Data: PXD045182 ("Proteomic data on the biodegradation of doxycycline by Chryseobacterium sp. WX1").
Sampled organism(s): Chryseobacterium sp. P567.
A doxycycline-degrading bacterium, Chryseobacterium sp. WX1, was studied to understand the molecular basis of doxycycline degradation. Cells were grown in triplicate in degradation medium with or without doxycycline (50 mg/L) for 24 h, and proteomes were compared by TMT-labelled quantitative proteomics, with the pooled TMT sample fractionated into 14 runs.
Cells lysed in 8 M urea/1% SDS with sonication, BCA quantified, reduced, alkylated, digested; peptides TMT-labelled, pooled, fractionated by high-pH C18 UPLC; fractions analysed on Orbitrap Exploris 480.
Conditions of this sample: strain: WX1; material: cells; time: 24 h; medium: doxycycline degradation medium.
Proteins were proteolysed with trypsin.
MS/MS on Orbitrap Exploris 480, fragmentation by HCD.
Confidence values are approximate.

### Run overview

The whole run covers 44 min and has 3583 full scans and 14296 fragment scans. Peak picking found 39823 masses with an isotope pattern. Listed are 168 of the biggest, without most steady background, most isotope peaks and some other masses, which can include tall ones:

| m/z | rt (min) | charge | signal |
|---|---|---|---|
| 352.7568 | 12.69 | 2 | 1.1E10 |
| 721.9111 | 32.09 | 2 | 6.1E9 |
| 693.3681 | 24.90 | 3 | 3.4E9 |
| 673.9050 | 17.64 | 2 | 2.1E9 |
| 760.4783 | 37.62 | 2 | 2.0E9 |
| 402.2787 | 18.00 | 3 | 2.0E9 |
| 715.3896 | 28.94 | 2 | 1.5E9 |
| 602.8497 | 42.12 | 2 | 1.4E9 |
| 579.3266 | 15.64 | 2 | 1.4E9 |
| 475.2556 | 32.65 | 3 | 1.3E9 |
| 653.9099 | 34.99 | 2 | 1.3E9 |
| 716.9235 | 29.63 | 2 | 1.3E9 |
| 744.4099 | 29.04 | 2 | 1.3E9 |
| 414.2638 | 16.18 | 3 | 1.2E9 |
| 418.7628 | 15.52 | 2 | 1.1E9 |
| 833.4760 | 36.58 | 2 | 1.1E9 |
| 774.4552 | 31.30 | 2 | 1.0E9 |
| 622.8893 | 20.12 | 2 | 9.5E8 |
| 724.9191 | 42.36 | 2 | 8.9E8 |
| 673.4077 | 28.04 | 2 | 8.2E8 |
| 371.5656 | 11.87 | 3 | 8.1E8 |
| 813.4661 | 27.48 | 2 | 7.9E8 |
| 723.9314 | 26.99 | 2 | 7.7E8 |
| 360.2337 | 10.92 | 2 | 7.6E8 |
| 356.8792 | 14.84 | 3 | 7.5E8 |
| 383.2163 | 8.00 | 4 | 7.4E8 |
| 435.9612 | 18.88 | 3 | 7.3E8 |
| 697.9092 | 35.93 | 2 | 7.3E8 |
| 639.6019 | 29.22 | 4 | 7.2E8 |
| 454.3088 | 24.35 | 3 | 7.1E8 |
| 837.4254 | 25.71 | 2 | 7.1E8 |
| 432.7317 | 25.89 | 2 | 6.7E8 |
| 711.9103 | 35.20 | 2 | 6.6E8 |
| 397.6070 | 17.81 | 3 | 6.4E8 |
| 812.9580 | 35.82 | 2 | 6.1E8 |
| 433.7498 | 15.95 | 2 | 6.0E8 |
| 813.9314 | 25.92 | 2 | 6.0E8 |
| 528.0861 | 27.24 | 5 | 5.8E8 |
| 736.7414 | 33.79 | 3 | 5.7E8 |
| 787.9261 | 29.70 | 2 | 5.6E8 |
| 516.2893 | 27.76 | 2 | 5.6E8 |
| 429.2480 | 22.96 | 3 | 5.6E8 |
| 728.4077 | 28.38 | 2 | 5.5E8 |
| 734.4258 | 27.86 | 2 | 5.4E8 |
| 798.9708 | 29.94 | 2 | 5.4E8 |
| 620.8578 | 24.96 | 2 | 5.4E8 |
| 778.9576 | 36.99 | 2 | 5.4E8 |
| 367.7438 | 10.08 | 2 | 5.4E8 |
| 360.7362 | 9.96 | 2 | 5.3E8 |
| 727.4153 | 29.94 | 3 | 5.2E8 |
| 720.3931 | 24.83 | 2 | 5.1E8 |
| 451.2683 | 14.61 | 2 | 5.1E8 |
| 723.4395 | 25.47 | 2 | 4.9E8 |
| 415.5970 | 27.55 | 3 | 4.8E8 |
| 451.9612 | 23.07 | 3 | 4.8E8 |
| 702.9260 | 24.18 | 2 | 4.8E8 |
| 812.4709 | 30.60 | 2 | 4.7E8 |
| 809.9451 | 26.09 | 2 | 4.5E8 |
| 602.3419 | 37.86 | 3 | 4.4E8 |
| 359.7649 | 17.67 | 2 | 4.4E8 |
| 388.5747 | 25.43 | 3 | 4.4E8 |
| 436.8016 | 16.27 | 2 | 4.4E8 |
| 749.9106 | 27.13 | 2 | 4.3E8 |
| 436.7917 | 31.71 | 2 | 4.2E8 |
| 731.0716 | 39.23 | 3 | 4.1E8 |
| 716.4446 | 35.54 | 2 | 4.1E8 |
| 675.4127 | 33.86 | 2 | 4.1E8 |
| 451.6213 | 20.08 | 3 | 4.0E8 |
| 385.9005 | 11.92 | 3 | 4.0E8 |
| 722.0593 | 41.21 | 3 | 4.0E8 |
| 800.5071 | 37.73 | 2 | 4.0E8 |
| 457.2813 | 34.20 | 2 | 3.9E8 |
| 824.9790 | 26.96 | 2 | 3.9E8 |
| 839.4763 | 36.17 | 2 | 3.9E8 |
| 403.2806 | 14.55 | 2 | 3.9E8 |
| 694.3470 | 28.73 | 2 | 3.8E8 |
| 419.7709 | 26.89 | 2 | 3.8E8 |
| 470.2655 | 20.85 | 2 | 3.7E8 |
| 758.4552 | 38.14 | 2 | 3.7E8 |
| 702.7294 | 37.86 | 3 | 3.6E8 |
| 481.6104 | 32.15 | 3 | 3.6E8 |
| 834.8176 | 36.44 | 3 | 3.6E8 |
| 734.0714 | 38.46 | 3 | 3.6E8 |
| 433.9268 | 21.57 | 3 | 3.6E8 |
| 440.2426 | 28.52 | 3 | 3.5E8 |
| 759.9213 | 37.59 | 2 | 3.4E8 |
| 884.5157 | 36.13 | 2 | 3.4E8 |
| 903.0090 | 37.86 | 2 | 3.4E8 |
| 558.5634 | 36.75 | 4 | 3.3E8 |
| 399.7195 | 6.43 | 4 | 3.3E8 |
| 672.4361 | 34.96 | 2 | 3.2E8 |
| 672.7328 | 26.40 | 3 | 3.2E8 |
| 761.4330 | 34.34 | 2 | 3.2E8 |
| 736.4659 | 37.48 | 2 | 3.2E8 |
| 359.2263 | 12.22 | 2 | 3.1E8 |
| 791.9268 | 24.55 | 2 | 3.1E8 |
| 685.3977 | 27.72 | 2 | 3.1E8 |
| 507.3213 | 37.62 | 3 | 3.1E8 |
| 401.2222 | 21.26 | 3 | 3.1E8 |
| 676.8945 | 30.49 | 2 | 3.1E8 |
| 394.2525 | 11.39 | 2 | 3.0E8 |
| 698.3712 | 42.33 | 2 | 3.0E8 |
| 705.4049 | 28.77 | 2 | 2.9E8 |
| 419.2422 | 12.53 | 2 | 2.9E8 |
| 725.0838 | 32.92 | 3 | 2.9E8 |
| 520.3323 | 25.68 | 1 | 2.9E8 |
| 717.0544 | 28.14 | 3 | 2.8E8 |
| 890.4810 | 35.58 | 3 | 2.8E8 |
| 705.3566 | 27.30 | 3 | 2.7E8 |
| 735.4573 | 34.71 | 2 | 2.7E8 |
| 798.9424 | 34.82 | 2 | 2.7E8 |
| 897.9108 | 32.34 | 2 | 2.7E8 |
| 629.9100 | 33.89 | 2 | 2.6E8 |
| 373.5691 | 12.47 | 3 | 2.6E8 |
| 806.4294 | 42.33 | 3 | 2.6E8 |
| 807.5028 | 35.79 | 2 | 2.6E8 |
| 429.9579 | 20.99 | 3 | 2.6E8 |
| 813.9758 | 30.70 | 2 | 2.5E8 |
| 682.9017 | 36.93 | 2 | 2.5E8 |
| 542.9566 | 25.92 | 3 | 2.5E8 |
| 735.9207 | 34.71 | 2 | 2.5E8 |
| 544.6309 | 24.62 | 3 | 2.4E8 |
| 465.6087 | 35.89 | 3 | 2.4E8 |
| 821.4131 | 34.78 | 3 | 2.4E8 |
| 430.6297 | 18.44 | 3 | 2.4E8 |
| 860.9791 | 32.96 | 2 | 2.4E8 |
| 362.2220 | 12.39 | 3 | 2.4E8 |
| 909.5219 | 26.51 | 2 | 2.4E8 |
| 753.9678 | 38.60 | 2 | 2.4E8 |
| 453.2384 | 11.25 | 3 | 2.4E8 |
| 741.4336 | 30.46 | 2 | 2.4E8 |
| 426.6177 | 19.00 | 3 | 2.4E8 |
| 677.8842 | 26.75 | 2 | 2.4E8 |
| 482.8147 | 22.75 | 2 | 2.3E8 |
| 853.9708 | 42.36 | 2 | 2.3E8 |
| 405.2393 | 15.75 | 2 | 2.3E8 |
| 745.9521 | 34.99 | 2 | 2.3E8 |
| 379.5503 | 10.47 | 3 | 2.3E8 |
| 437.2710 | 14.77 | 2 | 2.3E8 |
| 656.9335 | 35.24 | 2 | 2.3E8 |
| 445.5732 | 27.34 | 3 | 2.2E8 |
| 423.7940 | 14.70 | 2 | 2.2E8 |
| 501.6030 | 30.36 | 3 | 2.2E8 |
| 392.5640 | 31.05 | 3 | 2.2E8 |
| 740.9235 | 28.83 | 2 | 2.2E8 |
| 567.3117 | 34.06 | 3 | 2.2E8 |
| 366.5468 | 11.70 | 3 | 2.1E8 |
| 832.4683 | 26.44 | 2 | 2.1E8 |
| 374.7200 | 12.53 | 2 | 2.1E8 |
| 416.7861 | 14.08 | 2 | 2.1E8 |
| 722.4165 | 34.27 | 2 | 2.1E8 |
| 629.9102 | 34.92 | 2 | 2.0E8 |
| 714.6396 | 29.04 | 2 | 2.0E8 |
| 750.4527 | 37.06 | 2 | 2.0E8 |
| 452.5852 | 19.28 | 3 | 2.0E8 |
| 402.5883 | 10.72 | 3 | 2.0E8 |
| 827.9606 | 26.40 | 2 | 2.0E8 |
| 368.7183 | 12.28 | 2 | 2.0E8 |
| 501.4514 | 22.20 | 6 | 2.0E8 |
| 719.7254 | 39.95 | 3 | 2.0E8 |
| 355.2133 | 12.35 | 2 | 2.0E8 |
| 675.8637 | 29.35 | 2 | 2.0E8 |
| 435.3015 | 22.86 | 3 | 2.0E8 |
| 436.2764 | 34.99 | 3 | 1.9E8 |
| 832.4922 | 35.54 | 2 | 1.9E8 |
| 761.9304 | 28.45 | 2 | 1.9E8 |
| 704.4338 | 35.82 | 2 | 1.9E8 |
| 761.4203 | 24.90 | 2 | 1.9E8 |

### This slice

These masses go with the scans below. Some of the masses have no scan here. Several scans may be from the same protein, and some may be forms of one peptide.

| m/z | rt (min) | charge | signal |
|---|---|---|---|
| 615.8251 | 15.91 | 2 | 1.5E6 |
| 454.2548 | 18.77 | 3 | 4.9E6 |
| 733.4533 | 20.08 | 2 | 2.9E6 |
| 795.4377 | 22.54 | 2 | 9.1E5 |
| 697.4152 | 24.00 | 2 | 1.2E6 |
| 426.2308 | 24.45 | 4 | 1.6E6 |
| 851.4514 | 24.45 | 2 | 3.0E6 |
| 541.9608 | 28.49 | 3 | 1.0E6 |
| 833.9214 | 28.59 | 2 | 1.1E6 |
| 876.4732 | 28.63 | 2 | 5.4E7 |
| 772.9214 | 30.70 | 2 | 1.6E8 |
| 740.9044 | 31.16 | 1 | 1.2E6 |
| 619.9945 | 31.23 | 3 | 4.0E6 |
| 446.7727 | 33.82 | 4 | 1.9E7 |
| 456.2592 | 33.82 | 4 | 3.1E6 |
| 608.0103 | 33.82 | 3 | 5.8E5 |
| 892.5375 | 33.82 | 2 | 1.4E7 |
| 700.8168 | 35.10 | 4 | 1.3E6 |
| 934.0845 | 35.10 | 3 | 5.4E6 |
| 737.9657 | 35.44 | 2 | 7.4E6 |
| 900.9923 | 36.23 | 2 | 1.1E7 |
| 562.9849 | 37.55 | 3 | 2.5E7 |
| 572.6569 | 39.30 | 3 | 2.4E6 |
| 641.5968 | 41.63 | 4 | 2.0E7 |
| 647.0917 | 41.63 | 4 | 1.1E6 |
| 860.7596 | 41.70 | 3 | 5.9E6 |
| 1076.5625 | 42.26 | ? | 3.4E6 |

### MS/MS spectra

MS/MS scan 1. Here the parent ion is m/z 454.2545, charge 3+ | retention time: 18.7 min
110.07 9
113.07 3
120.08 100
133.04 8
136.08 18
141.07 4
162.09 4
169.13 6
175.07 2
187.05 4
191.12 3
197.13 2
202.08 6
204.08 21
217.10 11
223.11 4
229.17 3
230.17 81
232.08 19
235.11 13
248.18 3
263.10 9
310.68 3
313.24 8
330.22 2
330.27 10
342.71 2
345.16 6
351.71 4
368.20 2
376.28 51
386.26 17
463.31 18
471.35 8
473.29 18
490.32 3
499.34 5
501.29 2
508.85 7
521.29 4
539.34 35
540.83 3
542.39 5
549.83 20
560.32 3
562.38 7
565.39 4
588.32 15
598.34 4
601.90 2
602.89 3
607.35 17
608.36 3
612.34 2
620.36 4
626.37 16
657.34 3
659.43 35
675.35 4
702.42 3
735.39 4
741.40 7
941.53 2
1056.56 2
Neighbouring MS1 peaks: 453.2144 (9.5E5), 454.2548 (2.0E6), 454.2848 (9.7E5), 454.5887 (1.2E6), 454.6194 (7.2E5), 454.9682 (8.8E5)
Likeliest peptide: FDK[TMT6plex]DSYK[TMT6plex]
Reliability: near certain
Labelled peaks:
immonium F: 120.08
immonium Y: 136.08
cleaved tag: 230.17
a(2): 235.11
b(2): 263.10
b(3)++: 310.68
b(4)++: 368.20
y(1): 376.28
int. DK[TMT6plex]: 473.29
y(2): 539.34
y(5)-H2O++: 540.83
y(5)++: 549.83
int. K[TMT6plex]DS: 560.32
int. DK[TMT6plex]D: 588.32
y(6)-H2O++: 598.34
y(6)++: 607.35
y(3)-H2O: 608.36
b(3): 620.36
y(3): 626.37
int. DK[TMT6plex]DS: 675.35
b(4): 735.39
y(4): 741.40

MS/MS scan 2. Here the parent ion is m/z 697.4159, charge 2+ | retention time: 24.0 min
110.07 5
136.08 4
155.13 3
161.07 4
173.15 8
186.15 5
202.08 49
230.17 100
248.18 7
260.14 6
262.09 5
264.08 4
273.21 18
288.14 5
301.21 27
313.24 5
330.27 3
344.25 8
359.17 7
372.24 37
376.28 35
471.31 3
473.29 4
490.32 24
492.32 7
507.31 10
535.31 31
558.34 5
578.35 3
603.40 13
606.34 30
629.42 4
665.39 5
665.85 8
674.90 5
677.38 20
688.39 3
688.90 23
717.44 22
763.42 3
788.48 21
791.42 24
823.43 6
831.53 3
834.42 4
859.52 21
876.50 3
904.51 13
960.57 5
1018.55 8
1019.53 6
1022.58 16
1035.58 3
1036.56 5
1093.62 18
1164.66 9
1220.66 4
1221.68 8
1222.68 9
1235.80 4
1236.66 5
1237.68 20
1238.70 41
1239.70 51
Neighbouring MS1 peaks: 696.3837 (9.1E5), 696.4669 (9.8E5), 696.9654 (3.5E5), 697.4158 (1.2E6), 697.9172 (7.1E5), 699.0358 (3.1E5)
Likeliest peptide: [TMT6plex]-AAYAANLNK[TMT6plex]
Reliability: near certain
Labelled peaks:
immonium Y: 136.08
cleaved tag: 230.17
a(1): 273.21
b(1): 301.21
a(2): 344.25
b(2): 372.24
y(1): 376.28
y(2)-NH3: 473.29
y(2): 490.32
a(3): 507.31
b(3): 535.31
a(4): 578.35
y(3): 603.40
b(4): 606.34
b(5): 677.38
precursor-NH3++: 688.90
y(4): 717.44
a(6): 763.42
y(5): 788.48
b(6): 791.42
y(6): 859.52
b(7): 904.51
b(8): 1018.55
y(7): 1022.58
y(8): 1093.62

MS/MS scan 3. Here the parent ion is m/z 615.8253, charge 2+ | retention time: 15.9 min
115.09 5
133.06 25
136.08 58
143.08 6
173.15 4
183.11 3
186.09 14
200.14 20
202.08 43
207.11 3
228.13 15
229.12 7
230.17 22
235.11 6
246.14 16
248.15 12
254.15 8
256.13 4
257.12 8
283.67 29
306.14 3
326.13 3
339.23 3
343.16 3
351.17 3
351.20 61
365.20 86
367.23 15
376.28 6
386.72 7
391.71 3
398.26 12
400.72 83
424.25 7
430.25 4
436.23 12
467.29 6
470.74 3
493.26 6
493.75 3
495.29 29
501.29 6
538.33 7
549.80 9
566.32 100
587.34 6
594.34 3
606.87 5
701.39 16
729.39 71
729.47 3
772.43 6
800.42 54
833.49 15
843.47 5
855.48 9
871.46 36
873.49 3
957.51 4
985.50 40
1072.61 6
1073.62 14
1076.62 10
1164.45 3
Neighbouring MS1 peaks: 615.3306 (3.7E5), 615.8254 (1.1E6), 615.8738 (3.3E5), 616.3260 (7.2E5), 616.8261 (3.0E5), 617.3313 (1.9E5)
Likeliest peptide: [TMT6plex]-HGAAYAANLN
Reliability: near certain
Labelled peaks:
int. AA-CO: 115.09
y(1): 133.06
immonium Y: 136.08
int. AA: 143.08
int. AN: 186.09
int. AY-CO: 207.11
y(2)-H2O: 228.13
y(2)-NH3: 229.12
cleaved tag: 230.17
int. AY: 235.11
y(2): 246.14
int. AAN: 257.12
int. AAY: 306.14
a(1): 339.23
y(3)-NH3: 343.16
b(5)++: 365.20
b(1): 367.23
b(6)-H2O++: 391.71
b(6)++: 400.72
b(2): 424.25
b(7)++: 436.23
a(3): 467.29
b(8)++: 493.26
b(3): 495.29
a(4): 538.33
b(9)++: 549.80
b(4): 566.32
a(5): 701.39
b(5): 729.39
a(6): 772.43
b(6): 800.42
a(7): 843.47
b(7): 871.46
a(8): 957.51
b(8): 985.50

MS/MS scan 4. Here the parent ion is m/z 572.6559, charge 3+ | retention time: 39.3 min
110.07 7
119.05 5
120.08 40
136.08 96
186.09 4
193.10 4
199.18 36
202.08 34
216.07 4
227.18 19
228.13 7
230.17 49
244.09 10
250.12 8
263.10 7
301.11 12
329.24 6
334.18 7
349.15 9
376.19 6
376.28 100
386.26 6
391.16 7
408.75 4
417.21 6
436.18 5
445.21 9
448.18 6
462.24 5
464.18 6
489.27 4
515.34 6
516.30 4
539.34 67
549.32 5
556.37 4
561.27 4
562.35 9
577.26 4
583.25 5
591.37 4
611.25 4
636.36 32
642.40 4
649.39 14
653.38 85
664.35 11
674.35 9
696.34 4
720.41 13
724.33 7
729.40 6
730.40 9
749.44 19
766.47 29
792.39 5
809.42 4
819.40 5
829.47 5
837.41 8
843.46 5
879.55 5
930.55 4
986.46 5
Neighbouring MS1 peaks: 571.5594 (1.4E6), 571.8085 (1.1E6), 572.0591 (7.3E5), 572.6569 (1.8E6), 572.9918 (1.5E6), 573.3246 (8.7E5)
Likeliest peptide: ILFDQGYILNYK[TMT6plex]
Reliability: near certain
Labelled peaks:
immonium F: 120.08
immonium Y: 136.08
int. QG: 186.09
a(2): 199.18
b(2): 227.18
int. LN: 228.13
cleaved tag: 230.17
int. DQ: 244.09
int. FD: 263.10
int. DQG: 301.11
int. GYI: 334.18
int. QGY: 349.15
int. LFD: 376.19
y(1): 376.28
int. FDQ: 391.16
int. FDQG: 448.18
int. QGYI: 462.24
int. DQGY: 464.18
b(4): 489.27
y(2): 539.34
y(3)-NH3: 636.36
y(3): 653.38
b(6): 674.35
y(4)-NH3: 749.44
y(4): 766.47
a(7): 809.42
b(7)-H2O: 819.40
b(7): 837.41
y(5): 879.55

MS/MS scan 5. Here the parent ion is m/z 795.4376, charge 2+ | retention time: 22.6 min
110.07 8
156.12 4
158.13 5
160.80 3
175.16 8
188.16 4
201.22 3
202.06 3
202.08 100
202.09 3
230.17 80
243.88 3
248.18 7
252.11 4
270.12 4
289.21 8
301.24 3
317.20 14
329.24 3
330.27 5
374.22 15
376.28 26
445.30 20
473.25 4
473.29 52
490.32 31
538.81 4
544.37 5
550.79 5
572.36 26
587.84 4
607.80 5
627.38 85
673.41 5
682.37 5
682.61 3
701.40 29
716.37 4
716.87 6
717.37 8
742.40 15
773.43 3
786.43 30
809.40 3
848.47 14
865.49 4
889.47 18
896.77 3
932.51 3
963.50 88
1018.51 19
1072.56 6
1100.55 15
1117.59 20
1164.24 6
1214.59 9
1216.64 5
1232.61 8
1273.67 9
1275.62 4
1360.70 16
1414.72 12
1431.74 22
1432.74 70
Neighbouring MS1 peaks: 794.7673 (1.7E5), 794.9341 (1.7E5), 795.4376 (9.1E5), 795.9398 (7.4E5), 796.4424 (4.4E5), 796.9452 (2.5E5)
Likeliest peptide: [TMT6plex]-SGVVEFN[Deamidated]HNK[TMT6plex]
Reliability: near certain
Labelled peaks:
immonium H: 110.07
cleaved tag: 230.17
int. HN: 252.11
a(1): 289.21
b(1): 317.20
b(2): 374.22
y(1): 376.28
a(3): 445.30
b(3): 473.29
y(2): 490.32
a(4): 544.37
b(8)++: 550.79
b(4): 572.36
b(9)++: 607.80
y(3): 627.38
a(5): 673.41
b(5): 701.40
y(4): 742.40
precursor-H2O++: 786.43
b(6): 848.47
y(5): 889.47
b(7): 963.50
y(6): 1018.51
a(8): 1072.56
b(8): 1100.55
y(7): 1117.59
b(9): 1214.59
y(8): 1216.64
y(9): 1273.67

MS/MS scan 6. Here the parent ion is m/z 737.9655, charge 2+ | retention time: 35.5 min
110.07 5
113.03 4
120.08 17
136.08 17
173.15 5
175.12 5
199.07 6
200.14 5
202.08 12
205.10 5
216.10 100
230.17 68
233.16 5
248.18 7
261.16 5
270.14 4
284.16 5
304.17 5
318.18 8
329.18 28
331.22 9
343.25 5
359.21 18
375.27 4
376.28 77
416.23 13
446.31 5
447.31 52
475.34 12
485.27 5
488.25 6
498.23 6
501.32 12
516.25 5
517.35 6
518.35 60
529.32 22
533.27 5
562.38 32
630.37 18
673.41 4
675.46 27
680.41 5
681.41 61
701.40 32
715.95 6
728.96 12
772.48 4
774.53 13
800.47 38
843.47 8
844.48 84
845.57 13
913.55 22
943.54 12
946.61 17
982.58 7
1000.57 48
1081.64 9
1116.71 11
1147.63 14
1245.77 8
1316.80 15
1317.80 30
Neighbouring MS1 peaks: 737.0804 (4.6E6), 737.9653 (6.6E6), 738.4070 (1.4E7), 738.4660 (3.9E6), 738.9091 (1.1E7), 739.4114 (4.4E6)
Likeliest peptide: [TMT6plex]-EGLTAVISVK[TMT6plex]
Reliability: near certain
Labelled peaks:
cleaved tag: 230.17
a(1): 331.22
b(1): 359.21
y(1): 376.28
b(2): 416.23
y(2): 475.34
a(3): 501.32
b(3): 529.32
y(3): 562.38
b(4): 630.37
a(5): 673.41
y(4): 675.46
b(5): 701.40
precursor-H2O++: 728.96
a(6): 772.48
y(5): 774.53
b(6): 800.47
y(6): 845.57
b(7): 913.55
y(7): 946.61
b(8)-H2O: 982.58
b(9)-H2O: 1081.64
y(9): 1116.71

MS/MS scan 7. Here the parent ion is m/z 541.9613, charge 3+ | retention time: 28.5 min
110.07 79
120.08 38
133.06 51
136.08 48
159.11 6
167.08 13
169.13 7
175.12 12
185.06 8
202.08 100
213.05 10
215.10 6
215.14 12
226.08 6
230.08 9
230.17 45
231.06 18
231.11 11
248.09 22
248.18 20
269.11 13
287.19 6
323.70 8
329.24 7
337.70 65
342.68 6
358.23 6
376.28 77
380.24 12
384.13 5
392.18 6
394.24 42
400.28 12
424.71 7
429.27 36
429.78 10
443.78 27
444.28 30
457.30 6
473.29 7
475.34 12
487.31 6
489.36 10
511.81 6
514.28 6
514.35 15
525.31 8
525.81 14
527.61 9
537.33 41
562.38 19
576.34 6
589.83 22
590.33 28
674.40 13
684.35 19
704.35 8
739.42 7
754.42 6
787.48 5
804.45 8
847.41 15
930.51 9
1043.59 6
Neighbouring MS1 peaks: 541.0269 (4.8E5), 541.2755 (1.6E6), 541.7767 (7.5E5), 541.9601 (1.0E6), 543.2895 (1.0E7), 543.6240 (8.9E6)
Likeliest peptide: [TMT6plex]-GLHHLVYEVVDN
Reliability: near certain
Labelled peaks:
immonium H: 110.07
y(1): 133.06
immonium Y: 136.08
y(2)-H2O: 230.08
cleaved tag: 230.17
y(2)-NH3: 231.06
y(2): 248.09
b(1): 287.19
b(4)++: 337.70
int. VYE: 392.18
b(5)++: 394.24
b(2): 400.28
b(6)++: 443.78
b(6)++ isotope: 444.28
b(7)++: 525.31
b(3): 537.33
b(8)++: 589.83
b(8)++ isotope: 590.33
b(4): 674.40
b(5): 787.48

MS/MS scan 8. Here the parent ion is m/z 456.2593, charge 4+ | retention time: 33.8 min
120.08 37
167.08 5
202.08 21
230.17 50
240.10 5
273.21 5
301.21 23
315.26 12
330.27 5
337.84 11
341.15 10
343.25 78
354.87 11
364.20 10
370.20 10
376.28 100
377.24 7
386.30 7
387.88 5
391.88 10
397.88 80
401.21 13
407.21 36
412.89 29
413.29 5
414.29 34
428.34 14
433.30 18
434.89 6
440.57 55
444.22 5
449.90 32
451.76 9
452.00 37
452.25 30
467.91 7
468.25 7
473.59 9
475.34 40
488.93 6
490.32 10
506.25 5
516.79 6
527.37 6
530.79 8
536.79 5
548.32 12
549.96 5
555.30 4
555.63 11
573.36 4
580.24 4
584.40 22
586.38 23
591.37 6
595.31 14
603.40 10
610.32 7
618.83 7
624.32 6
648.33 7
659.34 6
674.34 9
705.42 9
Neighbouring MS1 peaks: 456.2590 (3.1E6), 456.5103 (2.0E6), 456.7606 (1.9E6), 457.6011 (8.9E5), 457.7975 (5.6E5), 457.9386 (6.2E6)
Likeliest peptide: [TMT6plex]-AILGINPGSEQVK[TMT6plex] and a calcium ion in place of two protons (+37.947 Da), position not fixed by the fragments
Reliability: very likely
Labelled peaks:
cleaved tag: 230.17
a(1): 273.21
b(1): 301.21
y(1): 376.28
a(2): 386.30
b(2): 414.29
precursor-H2O++++: 451.76
precursor-NH3++++: 452.00
precursor-NH3++++ isotope: 452.25
y(2): 475.34
y(7)++: 506.25
b(3): 527.37
b(4): 584.40
y(3)-NH3: 586.38
y(3): 603.40
y(10)++: 648.33

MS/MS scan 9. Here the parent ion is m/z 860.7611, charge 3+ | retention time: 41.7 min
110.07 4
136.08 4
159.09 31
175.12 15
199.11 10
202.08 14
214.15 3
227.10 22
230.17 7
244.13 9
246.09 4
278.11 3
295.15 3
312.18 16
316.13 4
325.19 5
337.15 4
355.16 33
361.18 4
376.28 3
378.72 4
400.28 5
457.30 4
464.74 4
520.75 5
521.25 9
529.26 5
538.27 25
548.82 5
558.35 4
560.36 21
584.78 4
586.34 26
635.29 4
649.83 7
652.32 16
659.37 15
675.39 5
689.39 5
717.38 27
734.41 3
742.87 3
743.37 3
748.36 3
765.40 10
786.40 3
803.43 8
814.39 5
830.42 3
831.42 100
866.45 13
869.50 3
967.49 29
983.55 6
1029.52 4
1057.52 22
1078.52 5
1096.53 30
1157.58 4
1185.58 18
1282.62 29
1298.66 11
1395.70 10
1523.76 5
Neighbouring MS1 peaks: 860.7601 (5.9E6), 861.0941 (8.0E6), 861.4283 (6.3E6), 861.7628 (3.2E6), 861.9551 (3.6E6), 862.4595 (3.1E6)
Likeliest peptide: [TMT6plex]-GLGEMNPEQLWETTLNPEHR
Reliability: near certain
Labelled peaks:
immonium H: 110.07
immonium W: 159.09
y(1): 175.12
int. PE-CO: 199.11
int. PE: 227.10
cleaved tag: 230.17
int. MN: 246.09
y(2)-NH3: 295.15
y(2): 312.18
int. WE: 316.13
int. LNP: 325.19
int. PEQ-H2O: 337.15
int. PEQ: 355.16
b(2): 400.28
b(3): 457.30
y(4)-NH3: 521.25
y(4): 538.27
a(4): 558.35
b(4): 586.34
y(5)-NH3: 635.29
y(5): 652.32
a(5): 689.39
b(5): 717.38
y(6): 765.40
a(6): 803.43
b(6)-NH3: 814.39
b(6): 831.42
y(7): 866.45
y(8): 967.49
a(8): 1029.52
b(8): 1057.52
y(9)-H2O: 1078.52
y(9): 1096.53
a(9): 1157.58
b(9): 1185.58
y(10): 1282.62
b(10): 1298.66
y(11): 1395.70
y(12): 1523.76

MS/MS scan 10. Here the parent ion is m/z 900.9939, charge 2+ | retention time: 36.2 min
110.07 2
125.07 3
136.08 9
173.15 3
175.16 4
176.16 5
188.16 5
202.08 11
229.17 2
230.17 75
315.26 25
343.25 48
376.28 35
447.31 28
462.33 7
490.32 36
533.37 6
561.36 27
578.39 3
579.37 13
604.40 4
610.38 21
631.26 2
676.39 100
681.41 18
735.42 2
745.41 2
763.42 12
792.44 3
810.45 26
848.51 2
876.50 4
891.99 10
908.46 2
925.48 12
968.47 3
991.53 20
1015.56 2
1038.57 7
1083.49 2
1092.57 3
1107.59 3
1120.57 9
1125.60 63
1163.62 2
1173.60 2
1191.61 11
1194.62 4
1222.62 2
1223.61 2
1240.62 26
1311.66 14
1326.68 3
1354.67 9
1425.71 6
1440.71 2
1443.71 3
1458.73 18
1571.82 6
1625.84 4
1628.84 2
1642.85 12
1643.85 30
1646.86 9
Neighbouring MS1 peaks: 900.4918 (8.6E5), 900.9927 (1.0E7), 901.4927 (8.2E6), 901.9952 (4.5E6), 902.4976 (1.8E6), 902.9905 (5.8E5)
Likeliest peptide: [TMT6plex]-LFAN[Deamidated]SIDEAYAK[TMT6plex]
Reliability: near certain
Labelled peaks:
immonium Y: 136.08
cleaved tag: 230.17
a(1): 315.26
b(1): 343.25
y(1): 376.28
y(2): 447.31
a(2): 462.33
b(2): 490.32
a(3): 533.37
b(3): 561.36
y(3): 610.38
b(4): 676.39
y(4): 681.41
a(5): 735.42
b(5)-H2O: 745.41
b(5): 763.42
y(5)-H2O: 792.44
y(5): 810.45
a(6): 848.51
b(6): 876.50
precursor-H2O++: 891.99
y(6)-NH3: 908.46
y(6): 925.48
b(7): 991.53
y(7): 1038.57
a(8): 1092.57
y(8)-H2O: 1107.59
b(8): 1120.57
y(8): 1125.60
a(9): 1163.62
b(9)-H2O: 1173.60
b(9): 1191.61
y(9)-H2O: 1222.62
y(9)-NH3: 1223.61
y(9): 1240.62
y(10): 1311.66
a(10): 1326.68
b(10): 1354.67
b(11): 1425.71
y(11)-H2O: 1440.71
y(11): 1458.73

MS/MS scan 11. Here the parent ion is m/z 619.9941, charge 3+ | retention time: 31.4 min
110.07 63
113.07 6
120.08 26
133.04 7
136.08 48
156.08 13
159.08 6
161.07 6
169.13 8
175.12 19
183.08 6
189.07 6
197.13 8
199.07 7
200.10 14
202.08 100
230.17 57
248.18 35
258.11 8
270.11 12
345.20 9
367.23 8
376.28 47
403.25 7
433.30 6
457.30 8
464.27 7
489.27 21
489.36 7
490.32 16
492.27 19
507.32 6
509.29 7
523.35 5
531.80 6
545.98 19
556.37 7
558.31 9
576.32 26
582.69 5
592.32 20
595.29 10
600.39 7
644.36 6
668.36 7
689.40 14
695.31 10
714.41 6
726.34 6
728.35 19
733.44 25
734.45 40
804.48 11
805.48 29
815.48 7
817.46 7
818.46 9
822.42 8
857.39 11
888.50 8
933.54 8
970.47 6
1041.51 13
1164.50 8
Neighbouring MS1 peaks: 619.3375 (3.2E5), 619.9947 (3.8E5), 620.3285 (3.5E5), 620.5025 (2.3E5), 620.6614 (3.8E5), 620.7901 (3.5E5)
Likeliest peptide: [TMT6plex]-TASSIQALEGMEHVR
Reliability: near certain
Labelled peaks:
immonium H: 110.07
y(1): 175.12
cleaved tag: 230.17
b(4)-H2O: 558.31
b(4): 576.32
b(5): 689.40
y(6): 728.35
b(6): 817.46
y(7): 857.39
b(7): 888.50
y(8): 970.47
y(9): 1041.51

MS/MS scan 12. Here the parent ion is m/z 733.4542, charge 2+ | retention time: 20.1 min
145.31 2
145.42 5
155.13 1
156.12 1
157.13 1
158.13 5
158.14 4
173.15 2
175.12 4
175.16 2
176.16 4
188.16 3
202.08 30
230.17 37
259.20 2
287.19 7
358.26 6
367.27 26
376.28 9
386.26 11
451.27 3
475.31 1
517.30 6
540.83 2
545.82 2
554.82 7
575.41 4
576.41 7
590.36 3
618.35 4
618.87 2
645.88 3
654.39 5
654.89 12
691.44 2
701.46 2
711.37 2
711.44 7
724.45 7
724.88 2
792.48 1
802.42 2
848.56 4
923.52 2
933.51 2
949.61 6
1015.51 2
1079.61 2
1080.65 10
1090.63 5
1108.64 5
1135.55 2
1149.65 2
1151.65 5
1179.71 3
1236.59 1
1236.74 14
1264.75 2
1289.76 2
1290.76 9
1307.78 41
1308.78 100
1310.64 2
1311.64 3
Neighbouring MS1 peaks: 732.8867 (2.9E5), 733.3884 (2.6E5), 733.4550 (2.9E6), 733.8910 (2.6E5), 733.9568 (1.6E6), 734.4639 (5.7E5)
Likeliest peptide: [TMT6plex]-GVMTDK[TMT6plex]K[TMT6plex]
Reliability: long shot
Labelled peaks:
cleaved tag: 230.17
a(1): 259.20
b(1): 287.19
a(2): 358.26
y(1): 376.28
b(2): 386.26
y(4)++: 475.31
b(3): 517.30
y(5)++: 540.83
b(6)++: 545.82
y(6)++: 590.36
b(4): 618.35
precursor-H2O++: 724.45
y(3): 848.56
y(4): 949.61
y(5): 1080.65
b(6): 1090.63
y(6): 1179.71

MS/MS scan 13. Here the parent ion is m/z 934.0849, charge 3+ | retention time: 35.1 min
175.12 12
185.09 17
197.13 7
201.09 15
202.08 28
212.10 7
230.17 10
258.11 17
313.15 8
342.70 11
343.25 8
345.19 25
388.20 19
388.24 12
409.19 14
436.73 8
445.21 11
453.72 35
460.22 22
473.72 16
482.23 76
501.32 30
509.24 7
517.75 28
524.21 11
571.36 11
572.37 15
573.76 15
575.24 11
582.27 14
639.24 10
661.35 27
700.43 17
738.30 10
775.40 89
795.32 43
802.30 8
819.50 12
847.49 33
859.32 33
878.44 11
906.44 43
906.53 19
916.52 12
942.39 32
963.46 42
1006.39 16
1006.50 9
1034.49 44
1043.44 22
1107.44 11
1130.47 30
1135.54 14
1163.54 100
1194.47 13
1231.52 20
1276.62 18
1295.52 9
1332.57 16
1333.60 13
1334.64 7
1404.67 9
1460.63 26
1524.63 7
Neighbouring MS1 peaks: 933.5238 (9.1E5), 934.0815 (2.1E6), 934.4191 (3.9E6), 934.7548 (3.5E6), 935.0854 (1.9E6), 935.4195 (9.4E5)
Likeliest peptide: [TMT6plex]-GTIC[Carbamidomethyl]NMGAEIGATTSTFGYDDSM[Oxidation]R
Reliability: near certain
Labelled peaks:
y(1): 175.12
int. AE: 201.09
cleaved tag: 230.17
int. GAE: 258.11
y(3)-CH4SO: 345.19
b(2): 388.24
y(3): 409.19
y(4)-CH4SO: 460.22
b(3): 501.32
y(4): 524.21
y(5)-CH4SO: 575.24
y(5): 639.24
b(4): 661.35
y(6)-CH4SO: 738.30
b(5): 775.40
y(7)-CH4SO: 795.32
y(6): 802.30
y(7): 859.32
a(6): 878.44
b(6): 906.44
y(8)-CH4SO: 942.39
b(7): 963.46
y(8): 1006.39
a(8): 1006.50
b(8): 1034.49
y(9)-CH4SO: 1043.44
y(9): 1107.44
y(10)-CH4SO: 1130.47
a(9): 1135.54
b(9): 1163.54
y(10): 1194.47
y(11)-CH4SO: 1231.52
b(10): 1276.62
y(11): 1295.52
y(12)-CH4SO: 1332.57
b(12): 1404.67
y(14)-CH4SO: 1460.63
y(14): 1524.63

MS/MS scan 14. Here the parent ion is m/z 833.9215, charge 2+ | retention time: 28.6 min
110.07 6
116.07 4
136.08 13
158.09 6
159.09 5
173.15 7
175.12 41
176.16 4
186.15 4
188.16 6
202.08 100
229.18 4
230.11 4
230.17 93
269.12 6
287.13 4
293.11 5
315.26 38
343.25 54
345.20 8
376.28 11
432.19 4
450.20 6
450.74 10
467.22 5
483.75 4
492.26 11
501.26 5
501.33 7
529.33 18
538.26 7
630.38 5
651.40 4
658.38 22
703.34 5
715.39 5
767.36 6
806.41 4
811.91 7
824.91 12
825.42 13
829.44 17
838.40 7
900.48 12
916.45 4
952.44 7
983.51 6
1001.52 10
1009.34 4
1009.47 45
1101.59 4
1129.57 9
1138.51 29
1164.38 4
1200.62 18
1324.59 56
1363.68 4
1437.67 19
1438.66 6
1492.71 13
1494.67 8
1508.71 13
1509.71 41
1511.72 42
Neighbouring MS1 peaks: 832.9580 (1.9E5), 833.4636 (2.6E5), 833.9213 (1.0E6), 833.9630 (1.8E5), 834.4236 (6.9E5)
Likeliest peptide: [TMT6plex]-LWEGNATQAYER
Reliability: near certain
Labelled peaks:
immonium Y: 136.08
y(1)-NH3: 158.09
immonium W: 159.09
y(1): 175.12
int. TQ: 230.11
cleaved tag: 230.17
y(2)-NH3: 287.13
int. YE: 293.11
a(1): 315.26
b(1): 343.25
y(3)-NH3: 450.20
y(3): 467.22
a(2): 501.33
b(2): 529.33
y(4): 538.26
a(3): 630.38
b(3): 658.38
b(4): 715.39
y(6): 767.36
precursor-H2O++: 824.91
precursor-NH3++: 825.42
b(5): 829.44
y(7): 838.40
b(6): 900.48
y(8): 952.44
b(7)-H2O: 983.51
b(7): 1001.52
y(9): 1009.47
a(8): 1101.59
b(8): 1129.57
y(10): 1138.51
b(9): 1200.62
y(11): 1324.59
b(10): 1363.68
b(11): 1492.71

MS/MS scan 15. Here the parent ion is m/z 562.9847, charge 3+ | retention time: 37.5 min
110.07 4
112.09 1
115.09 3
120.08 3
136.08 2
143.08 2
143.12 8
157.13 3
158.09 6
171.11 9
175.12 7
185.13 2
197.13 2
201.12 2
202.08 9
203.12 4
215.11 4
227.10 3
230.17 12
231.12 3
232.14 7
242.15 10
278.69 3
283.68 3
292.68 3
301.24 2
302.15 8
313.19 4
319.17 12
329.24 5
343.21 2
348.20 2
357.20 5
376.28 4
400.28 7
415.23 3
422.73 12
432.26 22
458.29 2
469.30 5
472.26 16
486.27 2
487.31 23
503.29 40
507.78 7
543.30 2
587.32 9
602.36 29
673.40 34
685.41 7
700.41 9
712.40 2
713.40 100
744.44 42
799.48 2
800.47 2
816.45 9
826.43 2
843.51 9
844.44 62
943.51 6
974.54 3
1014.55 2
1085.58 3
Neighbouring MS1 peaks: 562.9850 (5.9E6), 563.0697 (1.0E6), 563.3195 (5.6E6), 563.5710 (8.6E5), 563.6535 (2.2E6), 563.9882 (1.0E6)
Likeliest peptide: [TMT6plex]-VASPEMVAAVAISGR
Reliability: near certain
Labelled peaks:
immonium R-NH3: 112.09
int. AA-CO: 115.09
int. AA: 143.08
int. VA-CO: 143.12
int. AI-CO: 157.13
y(1)-NH3: 158.09
int. VA: 171.11
y(1): 175.12
int. AI: 185.13
int. IS: 201.12
int. MV-CO: 203.12
y(2)-NH3: 215.11
int. PE: 227.10
cleaved tag: 230.17
int. MV: 231.12
y(2): 232.14
int. VAA: 242.15
a(1): 301.24
y(3)-NH3: 302.15
int. AAVA: 313.19
y(3): 319.17
b(1): 329.24
b(2): 400.28
y(4)-NH3: 415.23
y(4): 432.26
b(3)-H2O: 469.30
y(5)-NH3: 486.27
b(3): 487.31
y(5): 503.29
y(6): 602.36
y(7): 673.40
a(5): 685.41
b(5): 713.40
y(8): 744.44
a(6): 816.45
b(6)-H2O: 826.43
y(9): 843.51
b(6): 844.44
b(7): 943.51
y(10): 974.54
b(8): 1014.55
b(9): 1085.58

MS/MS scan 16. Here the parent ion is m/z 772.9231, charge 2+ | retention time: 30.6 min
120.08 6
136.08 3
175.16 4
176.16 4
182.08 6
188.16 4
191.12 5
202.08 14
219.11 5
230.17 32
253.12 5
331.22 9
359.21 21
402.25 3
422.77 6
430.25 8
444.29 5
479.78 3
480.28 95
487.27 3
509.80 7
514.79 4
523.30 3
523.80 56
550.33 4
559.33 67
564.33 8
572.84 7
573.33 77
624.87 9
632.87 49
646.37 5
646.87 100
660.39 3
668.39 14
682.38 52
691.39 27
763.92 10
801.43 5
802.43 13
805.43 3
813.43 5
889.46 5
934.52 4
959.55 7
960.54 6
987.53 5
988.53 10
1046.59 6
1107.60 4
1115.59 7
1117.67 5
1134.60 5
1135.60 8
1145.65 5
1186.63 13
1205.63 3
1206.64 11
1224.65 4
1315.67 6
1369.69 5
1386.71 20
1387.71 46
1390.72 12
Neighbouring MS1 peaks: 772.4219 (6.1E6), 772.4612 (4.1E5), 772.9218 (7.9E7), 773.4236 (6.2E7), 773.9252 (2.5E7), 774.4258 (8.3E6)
Likeliest peptide: [TMT6plex]-EAGK[TMT6plex]DSVFAY
Reliability: near certain
Labelled peaks:
immonium F: 120.08
immonium Y: 136.08
y(1): 182.08
int. FA-CO: 191.12
int. FA: 219.11
cleaved tag: 230.17
y(2): 253.12
a(1): 331.22
b(1): 359.21
a(2): 402.25
b(2): 430.25
b(5)++: 480.28
b(3): 487.27
b(6)-H2O++: 514.79
b(6)++: 523.80
b(7)-H2O++: 564.33
b(7)++: 573.33
b(8)++: 646.87
b(9)++: 682.38
precursor-H2O++: 763.92
b(5): 959.55
b(6): 1046.59
y(8): 1115.59
b(7): 1145.65
y(9): 1186.63

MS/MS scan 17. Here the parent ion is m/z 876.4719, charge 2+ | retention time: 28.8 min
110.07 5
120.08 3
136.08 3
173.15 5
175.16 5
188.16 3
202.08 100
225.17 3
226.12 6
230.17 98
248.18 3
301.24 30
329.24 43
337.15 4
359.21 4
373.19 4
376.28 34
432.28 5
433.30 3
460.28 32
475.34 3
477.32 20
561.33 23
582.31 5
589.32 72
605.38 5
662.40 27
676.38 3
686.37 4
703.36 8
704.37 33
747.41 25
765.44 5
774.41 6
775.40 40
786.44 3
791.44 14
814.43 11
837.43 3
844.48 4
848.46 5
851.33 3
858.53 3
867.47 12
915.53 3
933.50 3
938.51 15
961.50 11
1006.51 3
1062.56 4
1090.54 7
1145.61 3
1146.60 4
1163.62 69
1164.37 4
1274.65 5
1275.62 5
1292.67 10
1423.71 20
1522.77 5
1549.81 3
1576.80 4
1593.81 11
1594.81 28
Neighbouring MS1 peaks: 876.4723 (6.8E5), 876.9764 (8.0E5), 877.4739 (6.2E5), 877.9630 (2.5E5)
Likeliest peptide: [TMT6plex]-VMEPQFEGQTK[TMT6plex]
Reliability: near certain
Labelled peaks:
immonium F: 120.08
int. PQ: 226.12
cleaved tag: 230.17
a(1): 301.24
b(1): 329.24
int. PQF: 373.19
y(1): 376.28
a(2): 432.28
b(2): 460.28
y(2): 477.32
a(3): 561.33
y(8)++: 582.31
b(3): 589.32
y(3): 605.38
y(4): 662.40
b(4): 686.37
a(5): 786.44
y(5): 791.44
b(5): 814.43
precursor-H2O++: 867.47
a(6): 933.50
y(6): 938.51
b(6): 961.50
b(7): 1090.54
y(8)-H2O: 1145.61
y(8)-NH3: 1146.60
y(8): 1163.62
y(9)-H2O: 1274.65
b(9): 1275.62
y(9): 1292.67
y(10): 1423.71

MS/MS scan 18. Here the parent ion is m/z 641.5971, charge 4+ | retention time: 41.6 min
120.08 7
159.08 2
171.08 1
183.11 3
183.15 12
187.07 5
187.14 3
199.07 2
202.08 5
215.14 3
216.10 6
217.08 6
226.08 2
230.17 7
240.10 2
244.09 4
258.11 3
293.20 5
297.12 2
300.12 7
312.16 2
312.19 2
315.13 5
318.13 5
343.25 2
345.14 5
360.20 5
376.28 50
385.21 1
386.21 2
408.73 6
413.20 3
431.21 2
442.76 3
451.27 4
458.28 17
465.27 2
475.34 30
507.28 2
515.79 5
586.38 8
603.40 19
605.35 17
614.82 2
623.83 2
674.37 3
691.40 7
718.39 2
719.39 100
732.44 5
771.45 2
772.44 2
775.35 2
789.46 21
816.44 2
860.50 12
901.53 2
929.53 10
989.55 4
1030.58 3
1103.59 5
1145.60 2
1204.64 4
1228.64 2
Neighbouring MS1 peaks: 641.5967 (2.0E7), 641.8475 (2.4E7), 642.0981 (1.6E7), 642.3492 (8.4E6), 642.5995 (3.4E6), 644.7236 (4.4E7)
Likeliest peptide: [TMT6plex]-LDFNPITDTLTNEAGEQVK[TMT6plex]
Reliability: near certain
Labelled peaks:
immonium F: 120.08
int. GE-CO: 159.08
int. GE: 187.07
int. IT-CO: 187.14
int. TD-H2O: 199.07
int. IT: 215.14
int. TN: 216.10
int. TD: 217.08
int. NE-H2O: 226.08
cleaved tag: 230.17
int. EQ-H2O: 240.10
int. NE: 244.09
int. EQ: 258.11
int. NEA-H2O: 297.12
int. TDT-H2O: 300.12
int. PIT: 312.19
int. NEA: 315.13
int. TDT: 318.13
b(1): 343.25
int. TNE: 345.14
y(1): 376.28
int. ITDT: 431.21
b(2): 458.28
y(2): 475.34
y(3)-NH3: 586.38
y(3): 603.40
b(3): 605.35
a(4): 691.40
b(4): 719.39
y(4): 732.44
y(5)-H2O: 771.45
y(5)-NH3: 772.44
y(5): 789.46
b(5): 816.44
y(6): 860.50
a(6): 901.53
b(6): 929.53
y(7): 989.55
b(7): 1030.58
y(8): 1103.59
b(8): 1145.60
y(9): 1204.64
b(9)-H2O: 1228.64

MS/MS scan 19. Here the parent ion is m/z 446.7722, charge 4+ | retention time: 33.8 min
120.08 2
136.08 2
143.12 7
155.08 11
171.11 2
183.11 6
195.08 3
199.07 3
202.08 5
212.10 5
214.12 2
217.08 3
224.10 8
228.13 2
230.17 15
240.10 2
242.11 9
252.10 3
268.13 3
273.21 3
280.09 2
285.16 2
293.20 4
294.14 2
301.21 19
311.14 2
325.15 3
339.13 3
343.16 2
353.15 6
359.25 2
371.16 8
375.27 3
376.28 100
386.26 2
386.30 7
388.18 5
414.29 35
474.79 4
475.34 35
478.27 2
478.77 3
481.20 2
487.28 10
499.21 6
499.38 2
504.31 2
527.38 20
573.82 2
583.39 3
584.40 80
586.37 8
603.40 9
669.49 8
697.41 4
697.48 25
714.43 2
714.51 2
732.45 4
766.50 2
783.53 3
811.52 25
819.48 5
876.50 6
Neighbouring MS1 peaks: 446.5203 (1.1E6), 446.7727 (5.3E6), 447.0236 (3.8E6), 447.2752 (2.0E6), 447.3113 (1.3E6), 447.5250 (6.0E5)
Against scan 8, the neutral mass is about 37.95 Da lighter. Shared peaks include that scan's b(1), b(2), b(3), b(4), y(1), y(2) and y(3). Shifted by that mass, divided by the ion's charge: that scan's y(7)++ to 487.28.
Likeliest peptide: [TMT6plex]-AILGINPGSEQVK[TMT6plex]
Reliability: near certain
Labelled peaks:
int. LG-CO: 143.12
int. PG: 155.08
int. LG: 171.11
int. SE-H2O: 199.07
int. NP: 212.10
int. SE: 217.08
int. PGS-H2O: 224.10
int. IN: 228.13
cleaved tag: 230.17
int. PGS: 242.11
a(1): 273.21
int. GIN: 285.16
b(1): 301.21
y(1)-NH3: 359.25
int. PGSE: 371.16
y(1): 376.28
a(2): 386.30
b(2): 414.29
y(2): 475.34
y(7)-H2O++: 478.27
y(7)-NH3++: 478.77
y(7)++: 487.28
int. PGSEQ: 499.21
a(3): 499.38
b(3): 527.38
b(4): 584.40
y(3)-NH3: 586.37
y(3): 603.40
a(5): 669.49
b(5): 697.48
y(4)-H2O: 714.43
y(4): 732.45
a(6): 783.53
b(6): 811.52
y(5): 819.48
y(6): 876.50

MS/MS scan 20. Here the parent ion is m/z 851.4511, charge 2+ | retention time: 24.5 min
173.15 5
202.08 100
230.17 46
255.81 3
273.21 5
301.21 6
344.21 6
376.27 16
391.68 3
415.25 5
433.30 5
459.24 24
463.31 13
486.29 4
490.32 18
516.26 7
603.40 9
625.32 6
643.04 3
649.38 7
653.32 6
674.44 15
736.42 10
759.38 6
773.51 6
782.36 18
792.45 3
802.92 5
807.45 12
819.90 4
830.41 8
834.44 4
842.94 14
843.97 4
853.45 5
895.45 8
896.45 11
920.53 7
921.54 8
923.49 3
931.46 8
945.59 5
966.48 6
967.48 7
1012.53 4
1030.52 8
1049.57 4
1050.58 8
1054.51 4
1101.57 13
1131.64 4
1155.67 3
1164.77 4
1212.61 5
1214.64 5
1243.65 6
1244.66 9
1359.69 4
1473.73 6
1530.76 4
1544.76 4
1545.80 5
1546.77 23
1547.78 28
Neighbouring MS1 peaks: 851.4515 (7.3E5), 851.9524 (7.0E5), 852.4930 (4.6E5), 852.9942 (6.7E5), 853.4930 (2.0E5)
Likeliest peptide: [TMT6plex]-NDGHELASWSK[TMT6plex]
Reliability: near certain
Labelled peaks:
cleaved tag: 230.17
b(1): 344.21
y(1): 376.27
b(5)++: 391.68
b(2): 459.24
y(2): 463.31
b(3): 516.26
a(4): 625.32
y(3): 649.38
b(4): 653.32
y(4): 736.42
b(5): 782.36
y(5): 807.45
precursor-NH3++: 842.94
b(6): 895.45
y(6): 920.53
b(7): 966.48
b(7) isotope: 967.48
y(7): 1049.57
y(9): 1243.65

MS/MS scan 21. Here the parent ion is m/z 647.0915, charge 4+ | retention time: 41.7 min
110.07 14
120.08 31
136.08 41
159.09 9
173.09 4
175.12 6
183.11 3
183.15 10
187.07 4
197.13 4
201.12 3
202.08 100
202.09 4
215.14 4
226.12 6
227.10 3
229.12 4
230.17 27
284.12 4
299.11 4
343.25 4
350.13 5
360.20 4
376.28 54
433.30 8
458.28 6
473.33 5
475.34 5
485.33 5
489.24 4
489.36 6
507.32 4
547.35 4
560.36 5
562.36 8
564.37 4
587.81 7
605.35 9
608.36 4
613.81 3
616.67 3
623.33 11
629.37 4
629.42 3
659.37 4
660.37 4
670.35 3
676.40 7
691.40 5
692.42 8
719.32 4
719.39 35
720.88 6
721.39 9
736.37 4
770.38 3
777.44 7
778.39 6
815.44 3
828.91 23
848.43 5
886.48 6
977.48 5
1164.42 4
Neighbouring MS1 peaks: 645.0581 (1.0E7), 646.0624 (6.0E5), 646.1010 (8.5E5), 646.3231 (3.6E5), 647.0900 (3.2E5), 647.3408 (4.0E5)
Against scan 18, the neutral mass is about 21.98 Da heavier. Recurring here: scan 18's b(1), b(2), b(3), b(4), y(1) and y(2).
Likeliest peptide: [TMT6plex]-LDFNPITDTLTNEAGEQVK[TMT6plex] with a sodium ion in place of a proton (+21.982 Da) (unlocalised)
Reliability: very likely
Labelled peaks:
immonium F: 120.08
cleaved tag: 230.17
b(1): 343.25
y(1): 376.28
b(2): 458.28
y(2): 475.34
b(3): 605.35
y(9)++: 613.81
y(10)++: 670.35
a(4): 691.40
b(4): 719.39
y(11)++: 720.88
y(11)++ isotope: 721.39
y(12)++: 778.39
y(13)++: 828.91

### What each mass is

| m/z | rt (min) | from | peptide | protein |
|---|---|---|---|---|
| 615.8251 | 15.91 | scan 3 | [TMT6plex]-HGAAYAANLN | Superoxide dismutase (A0A1Z3W7F0) |
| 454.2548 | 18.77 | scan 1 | FDK[TMT6plex]DSYK[TMT6plex] | gyrB |
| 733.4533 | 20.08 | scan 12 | [TMT6plex]-GVMTDK[TMT6plex]K[TMT6plex] (only a guess) | rpsH, if the peptide is right |
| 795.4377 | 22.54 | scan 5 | [TMT6plex]-SGVVEFN[Deamidated]HNK[TMT6plex] | F0F1 ATP synthase subunit epsilon (A0A411DN04) |
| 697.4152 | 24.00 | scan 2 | [TMT6plex]-AAYAANLNK[TMT6plex] | Superoxide dismutase (A0A1Z3W7F0) |
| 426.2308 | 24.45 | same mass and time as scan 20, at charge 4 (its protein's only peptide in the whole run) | [TMT6plex]-NDGHELASWSK[TMT6plex] | Damage-inducible protein DinB (A0A411DS84) (rests on one peptide) |
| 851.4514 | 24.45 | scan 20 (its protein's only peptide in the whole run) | [TMT6plex]-NDGHELASWSK[TMT6plex] | Damage-inducible protein DinB (A0A411DS84) (rests on one peptide) |
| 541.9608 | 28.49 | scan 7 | [TMT6plex]-GLHHLVYEVVDN | gyrB |
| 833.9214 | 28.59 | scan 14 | [TMT6plex]-LWEGNATQAYER | Aconitate hydratase A (A0A0N0ZYA3) |
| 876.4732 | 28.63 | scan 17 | [TMT6plex]-VMEPQFEGQTK[TMT6plex] | gyrB |
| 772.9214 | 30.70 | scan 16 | [TMT6plex]-EAGK[TMT6plex]DSVFAY | F0F1 ATP synthase subunit epsilon (A0A411DN04) |
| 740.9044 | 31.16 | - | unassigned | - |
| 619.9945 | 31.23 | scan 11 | [TMT6plex]-TASSIQALEGMEHVR | gyrB |
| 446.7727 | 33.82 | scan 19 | [TMT6plex]-AILGINPGSEQVK[TMT6plex] | Aconitate hydratase A (A0A0N0ZYA3) |
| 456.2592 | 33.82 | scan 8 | [TMT6plex]-AILGINPGSEQVK[TMT6plex] with a calcium ion in place of two protons (+37.947 Da) (unlocalised) | Aconitate hydratase A (A0A0N0ZYA3) |
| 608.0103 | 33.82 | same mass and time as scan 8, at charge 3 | [TMT6plex]-AILGINPGSEQVK[TMT6plex] plus a calcium ion in place of two protons (+37.947 Da), site not determined | Aconitate hydratase A (A0A0N0ZYA3) |
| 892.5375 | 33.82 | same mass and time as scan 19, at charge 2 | [TMT6plex]-AILGINPGSEQVK[TMT6plex] | Aconitate hydratase A (A0A0N0ZYA3) |
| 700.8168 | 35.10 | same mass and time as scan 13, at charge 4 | [TMT6plex]-GTIC[Carbamidomethyl]NMGAEIGATTSTFGYDDSM[Oxidation]R | Aconitate hydratase A (A0A0N0ZYA3) |
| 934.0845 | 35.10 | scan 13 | [TMT6plex]-GTIC[Carbamidomethyl]NMGAEIGATTSTFGYDDSM[Oxidation]R | Aconitate hydratase A (A0A0N0ZYA3) |
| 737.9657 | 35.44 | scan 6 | [TMT6plex]-EGLTAVISVK[TMT6plex] | a variant or close relative of gyrB |
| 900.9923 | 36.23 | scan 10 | [TMT6plex]-LFAN[Deamidated]SIDEAYAK[TMT6plex] | F0F1 ATP synthase subunit epsilon (A0A411DN04) |
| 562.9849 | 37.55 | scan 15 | [TMT6plex]-VASPEMVAAVAISGR | Aconitate hydratase A (A0A0N0ZYA3) |
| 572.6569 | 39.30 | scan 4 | ILFDQGYILNYK[TMT6plex] | rpsH |
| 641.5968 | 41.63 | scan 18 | [TMT6plex]-LDFNPITDTLTNEAGEQVK[TMT6plex] | Aconitate hydratase A (A0A0N0ZYA3) |
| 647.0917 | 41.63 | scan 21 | [TMT6plex]-LDFNPITDTLTNEAGEQVK[TMT6plex], carrying a sodium ion in place of a proton (+21.982 Da) at an undetermined site | Aconitate hydratase A (A0A0N0ZYA3) |
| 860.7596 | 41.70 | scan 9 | [TMT6plex]-GLGEMNPEQLWETTLNPEHR | gyrB |
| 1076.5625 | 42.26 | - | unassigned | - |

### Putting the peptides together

- Scans 1, 6, 7, 9, 11 and 17: 6 peptides of DNA gyrase subunit B (gyrB, A0A411DLW2, Chryseobacterium indologenes) or of its close relatives.
- Scans 2 and 3: 2 peptides of Superoxide dismutase (EG352_16895, A0A1Z3W7F0, Chryseobacterium indologenes). These scans cover residues 50-60 of its 224 residues.
- Scans 5, 10 and 16: 3 peptides of F0F1 ATP synthase subunit epsilon (EU348_11315, A0A411DN04, Chryseobacterium indologenes). These scans cover residues 49-60, 65-74 and 78-87 of its 93 residues.
- Scans 8, 13, 14, 15, 18, 19 and 21: 5 peptides of Aconitate hydratase A (AOB46_09485, A0A0N0ZYA3, Chryseobacterium indologenes). These scans cover residues 41-52, 249-272, 386-398 and 465-498 of its 756 residues.